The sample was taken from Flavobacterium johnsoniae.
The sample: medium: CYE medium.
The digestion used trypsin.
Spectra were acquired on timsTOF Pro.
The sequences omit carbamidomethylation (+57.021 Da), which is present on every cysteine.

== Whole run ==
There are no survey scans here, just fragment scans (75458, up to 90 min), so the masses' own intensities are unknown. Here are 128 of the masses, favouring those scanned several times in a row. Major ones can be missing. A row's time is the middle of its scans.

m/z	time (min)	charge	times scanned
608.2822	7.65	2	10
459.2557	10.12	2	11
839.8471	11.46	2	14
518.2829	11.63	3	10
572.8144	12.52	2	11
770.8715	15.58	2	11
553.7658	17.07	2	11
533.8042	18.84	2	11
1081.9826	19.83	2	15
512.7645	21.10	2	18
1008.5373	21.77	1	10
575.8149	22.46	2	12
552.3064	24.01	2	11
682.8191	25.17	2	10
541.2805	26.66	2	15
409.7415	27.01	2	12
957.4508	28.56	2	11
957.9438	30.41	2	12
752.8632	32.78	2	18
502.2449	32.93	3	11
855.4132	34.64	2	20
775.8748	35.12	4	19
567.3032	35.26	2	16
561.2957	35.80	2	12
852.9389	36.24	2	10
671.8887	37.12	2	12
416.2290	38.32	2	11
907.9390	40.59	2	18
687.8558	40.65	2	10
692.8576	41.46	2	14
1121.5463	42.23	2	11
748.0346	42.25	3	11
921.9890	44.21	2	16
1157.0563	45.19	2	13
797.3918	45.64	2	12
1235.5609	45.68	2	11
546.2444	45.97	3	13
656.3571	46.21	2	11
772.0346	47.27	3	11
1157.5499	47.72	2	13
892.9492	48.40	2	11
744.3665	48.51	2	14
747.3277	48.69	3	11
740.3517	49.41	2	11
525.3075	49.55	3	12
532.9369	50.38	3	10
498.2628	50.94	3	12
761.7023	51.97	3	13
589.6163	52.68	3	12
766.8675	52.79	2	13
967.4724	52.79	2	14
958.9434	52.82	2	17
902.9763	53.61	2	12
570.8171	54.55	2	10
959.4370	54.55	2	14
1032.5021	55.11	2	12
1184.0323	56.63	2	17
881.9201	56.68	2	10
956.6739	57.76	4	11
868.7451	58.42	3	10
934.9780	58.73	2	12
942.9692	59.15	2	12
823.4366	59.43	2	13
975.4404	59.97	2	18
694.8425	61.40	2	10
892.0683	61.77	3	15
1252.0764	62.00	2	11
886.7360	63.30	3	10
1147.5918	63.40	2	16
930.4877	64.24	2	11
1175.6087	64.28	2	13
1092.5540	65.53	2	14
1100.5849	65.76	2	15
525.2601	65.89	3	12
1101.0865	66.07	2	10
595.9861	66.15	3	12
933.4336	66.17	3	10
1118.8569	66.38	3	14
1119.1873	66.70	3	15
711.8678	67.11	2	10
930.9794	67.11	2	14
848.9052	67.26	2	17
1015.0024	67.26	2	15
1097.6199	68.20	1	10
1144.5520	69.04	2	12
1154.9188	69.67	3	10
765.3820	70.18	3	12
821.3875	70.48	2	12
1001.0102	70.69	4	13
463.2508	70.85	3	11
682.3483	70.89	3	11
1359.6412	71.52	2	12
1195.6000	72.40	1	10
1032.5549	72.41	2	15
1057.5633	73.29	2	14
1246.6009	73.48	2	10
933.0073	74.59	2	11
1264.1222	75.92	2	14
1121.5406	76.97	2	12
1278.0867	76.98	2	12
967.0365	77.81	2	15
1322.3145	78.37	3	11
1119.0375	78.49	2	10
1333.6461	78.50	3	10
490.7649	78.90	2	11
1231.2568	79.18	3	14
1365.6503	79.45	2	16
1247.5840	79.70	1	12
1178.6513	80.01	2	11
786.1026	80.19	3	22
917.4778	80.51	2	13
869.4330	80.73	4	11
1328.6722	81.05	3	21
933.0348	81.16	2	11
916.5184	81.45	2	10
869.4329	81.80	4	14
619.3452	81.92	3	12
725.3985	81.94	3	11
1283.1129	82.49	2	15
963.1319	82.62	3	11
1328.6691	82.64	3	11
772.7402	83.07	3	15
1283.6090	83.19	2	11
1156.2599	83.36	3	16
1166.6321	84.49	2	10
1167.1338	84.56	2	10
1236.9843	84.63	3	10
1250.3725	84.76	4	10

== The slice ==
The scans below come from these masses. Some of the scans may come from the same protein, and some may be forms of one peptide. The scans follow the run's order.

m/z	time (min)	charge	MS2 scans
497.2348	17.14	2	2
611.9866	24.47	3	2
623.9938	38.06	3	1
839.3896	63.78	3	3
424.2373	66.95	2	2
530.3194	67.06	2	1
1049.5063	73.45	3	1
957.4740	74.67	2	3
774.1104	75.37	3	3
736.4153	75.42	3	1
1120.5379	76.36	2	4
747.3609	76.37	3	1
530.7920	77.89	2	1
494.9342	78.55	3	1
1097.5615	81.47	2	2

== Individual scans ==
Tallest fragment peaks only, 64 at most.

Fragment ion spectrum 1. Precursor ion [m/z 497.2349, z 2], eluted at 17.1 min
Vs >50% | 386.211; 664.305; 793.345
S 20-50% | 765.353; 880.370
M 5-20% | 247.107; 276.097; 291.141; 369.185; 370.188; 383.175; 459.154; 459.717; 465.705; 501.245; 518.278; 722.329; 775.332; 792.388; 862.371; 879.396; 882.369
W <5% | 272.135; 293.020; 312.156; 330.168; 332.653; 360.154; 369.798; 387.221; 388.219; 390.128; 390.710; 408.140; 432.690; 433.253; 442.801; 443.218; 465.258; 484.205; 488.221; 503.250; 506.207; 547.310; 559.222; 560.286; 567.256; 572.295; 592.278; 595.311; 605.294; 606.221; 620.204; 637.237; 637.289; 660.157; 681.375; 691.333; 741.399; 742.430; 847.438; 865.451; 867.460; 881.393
Peptide call: SIEYDPNR - confident
From: Large ribosomal subunit protein uL2 (rplB, A5FMZ7)
Interpreted peaks: y(3) 386.211, y(4) 501.245, y(5) 664.305, y(5)++ 332.653, y(6) 793.345, b(3) 330.168, y(2)-NH3 272.135, y(3)-NH3 369.185, y(6)-H2O 775.332, b(3)-H2O 312.156, precursor-H2O++ 488.221, int(EYD-H2O) 390.128, int(EYD) 408.140

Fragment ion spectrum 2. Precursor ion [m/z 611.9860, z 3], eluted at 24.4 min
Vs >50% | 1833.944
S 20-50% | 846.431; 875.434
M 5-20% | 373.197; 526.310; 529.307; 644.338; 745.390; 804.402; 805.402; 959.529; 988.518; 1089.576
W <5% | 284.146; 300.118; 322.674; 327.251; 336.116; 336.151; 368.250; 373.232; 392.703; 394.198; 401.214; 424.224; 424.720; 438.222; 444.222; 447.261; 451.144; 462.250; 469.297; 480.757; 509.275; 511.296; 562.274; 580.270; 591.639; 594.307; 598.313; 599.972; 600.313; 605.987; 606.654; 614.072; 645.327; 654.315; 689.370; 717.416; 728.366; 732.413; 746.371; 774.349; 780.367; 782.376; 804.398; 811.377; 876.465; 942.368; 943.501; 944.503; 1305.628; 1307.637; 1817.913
Peptide call: RVVNGYDAITTDKPER - confident
From: Large ribosomal subunit protein uL2 (rplB, A5FMZ7)
Interpreted peaks: y(3) 401.214, y(4) 529.307, y(5) 644.338, y(5)++ 322.674, y(6) 745.390, y(6)++ 373.197, y(7) 846.431, y(8) 959.529, b(4) 469.297, b(5) 526.310, b(6) 689.370, b(7) 804.398, b(8) 875.434, b(8)++ 438.222, b(9) 988.518, b(10) 1089.576, b(12) 1305.628, y(4)-H2O 511.296, y(6)-NH3 728.366, b(5)-NH3 509.275, a(3) 327.251, precursor-H2O+++ 605.987, precursor 1833.944, int(GYD) 336.116

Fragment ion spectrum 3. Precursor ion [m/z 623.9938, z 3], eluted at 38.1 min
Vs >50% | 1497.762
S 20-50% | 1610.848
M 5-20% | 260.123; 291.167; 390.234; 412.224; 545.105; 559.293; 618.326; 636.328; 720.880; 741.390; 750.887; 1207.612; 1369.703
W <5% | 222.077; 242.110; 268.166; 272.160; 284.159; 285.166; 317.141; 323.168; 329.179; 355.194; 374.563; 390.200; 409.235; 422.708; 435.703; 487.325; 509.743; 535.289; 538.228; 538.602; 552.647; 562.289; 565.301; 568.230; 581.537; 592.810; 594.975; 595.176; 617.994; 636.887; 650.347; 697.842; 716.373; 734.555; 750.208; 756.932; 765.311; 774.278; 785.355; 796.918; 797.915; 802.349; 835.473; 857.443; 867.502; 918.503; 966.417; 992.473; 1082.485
Peptide call: SATIGAVSNSDHQLVVSGK - fairly confident
From: Large ribosomal subunit protein uL2 (rplB, A5FMZ7)
Interpreted peaks: y(3) 291.167, y(4) 390.234, y(8) 867.502, y(10)++ 535.289, y(13) 1369.703, y(14)++ 720.880, y(15) 1497.762, y(16) 1610.848, b(3) 260.123, y(16)-H2O++ 796.918, b(3)-H2O 242.110, b(4)-H2O 355.194, b(5)-H2O 412.224, precursor-H2O+++ 617.994, int(TIG) 272.160

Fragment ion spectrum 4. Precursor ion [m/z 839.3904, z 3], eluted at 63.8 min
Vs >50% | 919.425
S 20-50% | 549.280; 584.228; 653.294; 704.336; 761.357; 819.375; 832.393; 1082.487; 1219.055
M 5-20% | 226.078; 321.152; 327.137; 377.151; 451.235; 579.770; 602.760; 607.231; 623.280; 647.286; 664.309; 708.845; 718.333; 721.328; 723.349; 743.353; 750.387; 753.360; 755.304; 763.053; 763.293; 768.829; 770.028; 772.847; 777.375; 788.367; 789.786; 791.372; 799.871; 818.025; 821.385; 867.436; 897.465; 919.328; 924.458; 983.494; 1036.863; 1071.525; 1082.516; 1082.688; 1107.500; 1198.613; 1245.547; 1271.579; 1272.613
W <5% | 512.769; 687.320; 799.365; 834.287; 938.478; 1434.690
Peptide call: AEHLNALFSSSNYYSAPDNPYR - fairly confident
From: Porin (Fjoh_1926, A5FIK3)
Interpreted peaks: y(4) 549.280, y(5) 664.309, y(6) 761.357, y(7) 832.393, y(8) 919.425, y(9) 1082.487, y(10) 1245.547, y(10)++ 623.280, b(4) 451.235, b(9) 983.494, b(12) 1271.579, b(14)++ 799.365, y(2)-NH3 321.152, y(5)-NH3 647.286, y(6)-H2O 743.353

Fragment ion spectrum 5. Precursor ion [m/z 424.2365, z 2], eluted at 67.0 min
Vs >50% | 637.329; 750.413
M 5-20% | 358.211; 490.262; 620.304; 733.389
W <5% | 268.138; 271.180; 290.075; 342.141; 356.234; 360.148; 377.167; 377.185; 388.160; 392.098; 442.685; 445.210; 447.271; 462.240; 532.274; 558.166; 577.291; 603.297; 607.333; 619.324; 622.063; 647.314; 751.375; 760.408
Peptide call: PIFISDR - confident
From: Predicted thiol-disulfide oxidoreductase YuxK, DCC family (SAMN05444388_11071, A0A1M5SNP4)
Interpreted peaks: y(4) 490.262, y(5) 637.329, y(6) 750.413, b(3) 358.211, y(3)-NH3 360.148, y(5)-H2O 619.324, y(5)-NH3 620.304, y(6)-NH3 733.389

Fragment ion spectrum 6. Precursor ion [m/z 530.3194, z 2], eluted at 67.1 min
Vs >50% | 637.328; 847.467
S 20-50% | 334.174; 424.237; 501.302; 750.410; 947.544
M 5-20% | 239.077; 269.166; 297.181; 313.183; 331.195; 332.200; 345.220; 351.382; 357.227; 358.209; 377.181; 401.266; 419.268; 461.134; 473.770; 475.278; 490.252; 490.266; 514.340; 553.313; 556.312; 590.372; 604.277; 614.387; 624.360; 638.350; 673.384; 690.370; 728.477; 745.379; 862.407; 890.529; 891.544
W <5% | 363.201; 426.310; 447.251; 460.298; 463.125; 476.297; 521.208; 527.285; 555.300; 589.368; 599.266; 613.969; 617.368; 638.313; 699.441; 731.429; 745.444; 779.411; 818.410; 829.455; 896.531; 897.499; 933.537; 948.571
Relative to scan 5, this peptide measures about 212.17 Da heavier. Shared peaks include scan 5's y(4), y(5) and y(6).
Peptide call: IVPIFISDR - fairly confident
From: Predicted thiol-disulfide oxidoreductase YuxK, DCC family (SAMN05444388_11071, A0A1M5SNP4)
Interpreted peaks: y(3) 377.181, y(4) 490.266, y(5) 637.328, y(6) 750.410, y(7) 847.467, y(7)++ 424.237, y(8)++ 473.770, y(7)-H2O 829.455, int(PIF) 358.209
Looks chimeric with: IGYILGLPSK (2+), giving y(3) 331.195, b(3) 334.174, y(5) 501.302, y(6) 614.387, b(6) 617.368, y(8) 890.529

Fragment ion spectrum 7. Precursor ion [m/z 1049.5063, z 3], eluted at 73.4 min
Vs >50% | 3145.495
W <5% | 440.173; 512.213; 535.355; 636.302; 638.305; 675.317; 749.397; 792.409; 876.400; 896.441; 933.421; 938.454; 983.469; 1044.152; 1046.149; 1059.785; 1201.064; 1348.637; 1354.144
Peptide call: AEHLNALFSSSNYYSAPDNPYRDFVIR - tentative
From: Porin (Fjoh_1926, A5FIK3), if the peptide is right
Interpreted peaks: y(15)++ 938.454, y(23)++ 1348.637, b(6) 636.302, b(7) 749.397

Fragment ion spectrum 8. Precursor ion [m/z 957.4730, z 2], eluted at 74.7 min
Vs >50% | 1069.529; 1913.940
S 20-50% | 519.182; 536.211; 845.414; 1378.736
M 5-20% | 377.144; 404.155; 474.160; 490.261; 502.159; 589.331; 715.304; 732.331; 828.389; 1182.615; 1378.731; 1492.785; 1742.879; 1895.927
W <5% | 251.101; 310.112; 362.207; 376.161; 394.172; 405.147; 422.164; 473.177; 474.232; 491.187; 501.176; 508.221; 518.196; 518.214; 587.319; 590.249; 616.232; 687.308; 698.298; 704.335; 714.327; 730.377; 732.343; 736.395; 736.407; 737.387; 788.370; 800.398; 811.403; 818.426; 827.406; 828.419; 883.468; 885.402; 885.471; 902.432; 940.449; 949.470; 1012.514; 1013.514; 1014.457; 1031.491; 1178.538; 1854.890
Peptide call: GNSYNPVIGEFFVQNTK - confident
From: Porin (Fjoh_1926, A5FIK3)
Interpreted peaks: y(3) 362.207, y(4) 490.261, y(5) 589.331, y(6) 736.395, y(7) 883.468, y(8) 1012.514, y(9) 1069.529, y(10) 1182.615, y(12) 1378.736, y(13) 1492.785, y(14)++ 828.419, y(15) 1742.879, b(4) 422.164, b(5) 536.211, b(7) 732.331, b(8) 845.414, b(9) 902.432, b(10) 1031.491, b(11) 1178.538, b(4)-H2O 404.155, b(4)-NH3 405.147, b(5)-H2O 518.196, b(5)-NH3 519.182, b(6)-NH3 616.232, b(7)-H2O 714.327, b(7)-NH3 715.304, b(8)-H2O 827.406, b(8)-NH3 828.389, b(9)-NH3 885.402, b(10)-NH3 1014.457, a(4) 394.172, a(7) 704.335, precursor 1913.940, int(SY) 251.101, int(YNPV) 474.232

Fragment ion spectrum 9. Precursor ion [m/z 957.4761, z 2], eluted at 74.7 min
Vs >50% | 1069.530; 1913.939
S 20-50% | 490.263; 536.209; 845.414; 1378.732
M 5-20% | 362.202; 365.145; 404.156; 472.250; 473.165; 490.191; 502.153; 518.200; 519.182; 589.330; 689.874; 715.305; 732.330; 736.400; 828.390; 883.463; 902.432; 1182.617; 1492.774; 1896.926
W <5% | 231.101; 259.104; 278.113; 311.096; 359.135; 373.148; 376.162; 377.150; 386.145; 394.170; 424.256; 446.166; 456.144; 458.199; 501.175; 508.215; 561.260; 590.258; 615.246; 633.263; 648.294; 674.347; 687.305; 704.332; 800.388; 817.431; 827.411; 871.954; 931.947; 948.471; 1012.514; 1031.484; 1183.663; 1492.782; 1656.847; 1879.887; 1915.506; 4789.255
Same precursor as scan 8 and at about the same time. The peaks in common include scan 8's y(5), y(6), y(7), y(8), y(9), y(10), y(12) and y(13).
Peptide call: GNSYNPVIGEFFVQNTK - confident
From: Porin (Fjoh_1926, A5FIK3)
Interpreted peaks: y(3) 362.202, y(4) 490.263, y(5) 589.330, y(6) 736.400, y(7) 883.463, y(8) 1012.514, y(9) 1069.530, y(10) 1182.617, y(12) 1378.732, y(12)++ 689.874, y(13) 1492.782, b(3) 259.104, b(5) 536.209, b(6) 633.263, b(7) 732.330, b(8) 845.414, b(9) 902.432, b(10) 1031.484, y(4)-H2O 472.250, b(4)-H2O 404.156, b(5)-H2O 518.200, b(5)-NH3 519.182, b(6)-H2O 615.246, b(7)-NH3 715.305, b(8)-H2O 827.411, b(8)-NH3 828.390, a(5) 508.215, a(7) 704.332, precursor-H2O++ 948.471, precursor 1913.939, int(YN) 278.113, int(NSY) 365.145, int(NPVI) 424.256

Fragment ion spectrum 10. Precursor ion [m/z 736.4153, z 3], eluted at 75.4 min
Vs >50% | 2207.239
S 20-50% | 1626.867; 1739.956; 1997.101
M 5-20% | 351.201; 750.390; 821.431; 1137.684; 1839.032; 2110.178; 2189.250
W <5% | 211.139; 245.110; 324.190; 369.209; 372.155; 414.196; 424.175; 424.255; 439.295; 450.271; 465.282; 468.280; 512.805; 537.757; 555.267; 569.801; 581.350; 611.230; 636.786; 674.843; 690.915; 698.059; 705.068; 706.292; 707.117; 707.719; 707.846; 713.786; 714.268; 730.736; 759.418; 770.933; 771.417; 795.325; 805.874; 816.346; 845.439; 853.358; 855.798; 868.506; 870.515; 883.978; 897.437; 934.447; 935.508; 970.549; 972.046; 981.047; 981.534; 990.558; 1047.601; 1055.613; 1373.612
Peptide call: PLGTVISCIELRPGQGAVIAR - confident
From: Large ribosomal subunit protein uL2 (rplB, A5FMZ7)
Interpreted peaks: y(9) 868.506, y(10)++ 512.805, y(11) 1137.684, y(15) 1626.867, y(16) 1739.956, y(17) 1839.032, y(18)++ 970.549, y(19) 1997.101, y(20) 2110.178, y(20)++ 1055.613, b(4) 369.209, b(5) 468.280, b(19)++ 981.534, b(4)-H2O 351.201, b(5)-H2O 450.271, precursor-NH3+++ 730.736, precursor 2207.239

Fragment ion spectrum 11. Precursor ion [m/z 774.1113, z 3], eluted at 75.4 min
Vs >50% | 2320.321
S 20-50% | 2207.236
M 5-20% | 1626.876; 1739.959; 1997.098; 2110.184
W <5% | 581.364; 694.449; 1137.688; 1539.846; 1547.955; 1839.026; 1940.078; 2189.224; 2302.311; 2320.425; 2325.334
Against scan 10, the neutral mass is about 113.09 Da heavier. The peaks in common include scan 10's y(11), y(15), y(16), y(17), y(19) and y(20). Moved by the same mass: scan 10's b(5) to 581.364 (b(6) here).
Peptide call: IPLGTVISCIELRPGQGAVIAR - fairly confident
From: Large ribosomal subunit protein uL2 (rplB, A5FMZ7)
Interpreted peaks: y(11) 1137.688, y(14) 1539.846, y(15) 1626.876, y(16) 1739.959, y(17) 1839.026, y(18) 1940.078, y(19) 1997.098, y(20) 2110.184, y(21) 2207.236, b(6) 581.364, b(7) 694.449, y(21)-H2O 2189.224, precursor 2320.321

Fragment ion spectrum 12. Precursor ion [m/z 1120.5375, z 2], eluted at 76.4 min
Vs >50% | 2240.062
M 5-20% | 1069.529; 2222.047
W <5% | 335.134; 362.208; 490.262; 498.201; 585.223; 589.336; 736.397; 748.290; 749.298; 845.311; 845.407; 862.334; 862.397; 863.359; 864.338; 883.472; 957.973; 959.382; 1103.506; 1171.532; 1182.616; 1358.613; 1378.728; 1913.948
Compared with scan 9, the neutral mass is about 326.12 Da heavier. The peaks in common include scan 9's y(3), y(4), y(5), y(6), y(7), y(9), y(10) and y(12). Shifted by that mass: scan 9's b(3) to 585.223 (b(5) here), b(5) to 862.334 (b(7) here), b(6) to 959.382 (b(8) here), b(8) to 1171.532 (b(10) here).
Peptide call: YYGNSYNPVIGEFFVQNTK - confident
From: Porin (Fjoh_1926, A5FIK3)
Interpreted peaks: y(3) 362.208, y(4) 490.262, y(5) 589.336, y(6) 736.397, y(7) 883.472, y(9) 1069.529, y(10) 1182.616, y(12) 1378.728, y(17) 1913.948, b(4) 498.201, b(5) 585.223, b(6) 748.290, b(7) 862.334, b(8) 959.382, b(10) 1171.532, b(7)-NH3 845.311, precursor 2240.062, int(YGN) 335.134

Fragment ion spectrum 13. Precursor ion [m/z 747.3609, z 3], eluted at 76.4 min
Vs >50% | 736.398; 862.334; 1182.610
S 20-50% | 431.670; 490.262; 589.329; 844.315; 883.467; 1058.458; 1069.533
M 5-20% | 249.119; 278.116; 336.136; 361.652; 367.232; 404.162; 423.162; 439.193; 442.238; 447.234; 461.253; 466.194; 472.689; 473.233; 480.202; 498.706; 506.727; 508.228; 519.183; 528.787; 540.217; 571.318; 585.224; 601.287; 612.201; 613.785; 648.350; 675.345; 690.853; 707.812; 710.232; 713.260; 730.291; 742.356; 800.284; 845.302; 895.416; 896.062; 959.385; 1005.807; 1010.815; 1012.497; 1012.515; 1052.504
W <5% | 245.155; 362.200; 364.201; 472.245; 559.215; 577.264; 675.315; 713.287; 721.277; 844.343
Same neutral mass as scan 12, at another charge and at about the same time. The peaks in common include scan 12's b(8), y(3), y(4), y(5), y(6), y(7), y(9) and y(10).
Peptide call: YYGNSYNPVIGEFFVQNTK - confident
From: Porin (Fjoh_1926, A5FIK3)
Interpreted peaks: y(3) 362.200, y(4) 490.262, y(5) 589.329, y(6) 736.398, y(7) 883.467, y(7)++ 442.238, y(8) 1012.515, y(9) 1069.533, y(10) 1182.610, b(5) 585.224, b(7) 862.334, b(8) 959.385, b(9) 1058.458, y(4)-H2O 472.245, y(4)-NH3 473.233, y(5)-H2O 571.318, y(9)-NH3 1052.504, b(6)-H2O 730.291, b(7)-H2O 844.315, b(7)-NH3 845.302, int(PVIG) 367.232

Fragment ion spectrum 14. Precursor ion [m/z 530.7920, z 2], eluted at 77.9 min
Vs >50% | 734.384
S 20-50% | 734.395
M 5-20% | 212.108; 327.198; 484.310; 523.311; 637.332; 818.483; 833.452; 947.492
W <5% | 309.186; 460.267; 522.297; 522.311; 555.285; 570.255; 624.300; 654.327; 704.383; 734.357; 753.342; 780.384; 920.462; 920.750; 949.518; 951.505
Peptide call: LNVPDFVTR - confident
From: Porin (Fjoh_1926, A5FIK3)
Interpreted peaks: y(4) 522.297, y(5) 637.332, y(6) 734.384, y(7) 833.452, y(8) 947.492, b(3) 327.198

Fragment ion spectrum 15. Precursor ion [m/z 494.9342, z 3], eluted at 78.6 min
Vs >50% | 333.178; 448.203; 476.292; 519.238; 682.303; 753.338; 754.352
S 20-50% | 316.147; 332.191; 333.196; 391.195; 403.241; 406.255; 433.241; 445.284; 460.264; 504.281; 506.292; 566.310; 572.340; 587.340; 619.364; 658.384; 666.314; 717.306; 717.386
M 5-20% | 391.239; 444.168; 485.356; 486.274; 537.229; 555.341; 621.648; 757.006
Peptide call: TAFIALLAYADGEK - confident
From: Large ribosomal subunit protein uL2 (rplB, A5FMZ7)
Interpreted peaks: y(3) 333.178, y(4) 448.203, y(5) 519.238, y(6) 682.303, y(7) 753.338, b(4) 433.241, b(5) 504.281, y(3)-NH3 316.147, b(5)-H2O 486.274

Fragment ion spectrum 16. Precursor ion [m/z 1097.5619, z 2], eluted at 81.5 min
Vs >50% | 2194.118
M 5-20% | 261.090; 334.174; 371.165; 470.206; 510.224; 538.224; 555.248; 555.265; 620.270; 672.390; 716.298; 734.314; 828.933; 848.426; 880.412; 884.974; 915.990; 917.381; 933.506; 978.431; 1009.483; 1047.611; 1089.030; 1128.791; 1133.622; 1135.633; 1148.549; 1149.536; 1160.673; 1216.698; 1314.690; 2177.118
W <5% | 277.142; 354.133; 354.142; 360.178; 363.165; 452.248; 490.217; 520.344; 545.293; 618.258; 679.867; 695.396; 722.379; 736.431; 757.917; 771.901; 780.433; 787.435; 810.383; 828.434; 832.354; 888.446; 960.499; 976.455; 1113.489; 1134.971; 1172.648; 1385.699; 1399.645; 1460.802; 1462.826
Peptide call: FQNETNPFGIIFNPVSIEK - fairly confident
From: GSCFA domain-containing protein (Fjoh_1897, A5FIN8)
Interpreted peaks: y(6) 672.390, y(8) 933.506, y(11) 1216.698, y(13) 1460.802, b(5) 620.270, b(6) 734.314, b(8) 978.431, b(10) 1148.549, b(6)-H2O 716.298, precursor 2194.118

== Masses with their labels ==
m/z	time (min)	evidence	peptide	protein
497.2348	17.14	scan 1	SIEYDPNR	rplB
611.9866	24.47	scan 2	RVVNGYDAITTDKPER	rplB
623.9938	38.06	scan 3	SATIGAVSNSDHQLVVSGK	rplB
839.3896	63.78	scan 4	AEHLNALFSSSNYYSAPDNPYR	Porin (A5FIK3)
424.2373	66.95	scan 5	PIFISDR	Predicted thiol-disulfide oxidoreductase YuxK, DCC family (A0A1M5SNP4)
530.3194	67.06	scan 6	IVPIFISDR	Predicted thiol-disulfide oxidoreductase YuxK, DCC family (A0A1M5SNP4)
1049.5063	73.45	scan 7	AEHLNALFSSSNYYSAPDNPYRDFVIR (uncertain)	Porin (A5FIK3), if the peptide is right
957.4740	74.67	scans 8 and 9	GNSYNPVIGEFFVQNTK	Porin (A5FIK3)
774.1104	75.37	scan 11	IPLGTVISCIELRPGQGAVIAR	rplB
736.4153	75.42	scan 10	PLGTVISCIELRPGQGAVIAR	rplB
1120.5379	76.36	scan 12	YYGNSYNPVIGEFFVQNTK	Porin (A5FIK3)
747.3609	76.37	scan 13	YYGNSYNPVIGEFFVQNTK	Porin (A5FIK3)
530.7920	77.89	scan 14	LNVPDFVTR	Porin (A5FIK3)
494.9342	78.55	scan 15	TAFIALLAYADGEK	rplB
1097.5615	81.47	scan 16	FQNETNPFGIIFNPVSIEK	GSCFA domain-containing protein (A5FIN8)

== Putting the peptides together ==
- Scans 1, 2, 3, 10, 11 and 15: 6 peptides of Large ribosomal subunit protein uL2 (rplB, A5FMZ7). These scans cover residues 16-31, 80-101, 135-156 and 189-207 of its 274 residues.
- Scans 4, 8, 9, 12, 13 and 14: 4 peptides of Porin (Fjoh_1926, A5FIK3). These scans cover residues 543-551, 579-597 and 622-643 of its 657 residues. Scan 7 may belong here too.
- Scans 5 and 6: 2 peptides of Predicted thiol-disulfide oxidoreductase YuxK, DCC family (SAMN05444388_11071, A0A1M5SNP4). These scans cover residues 98-106 of its 137 residues.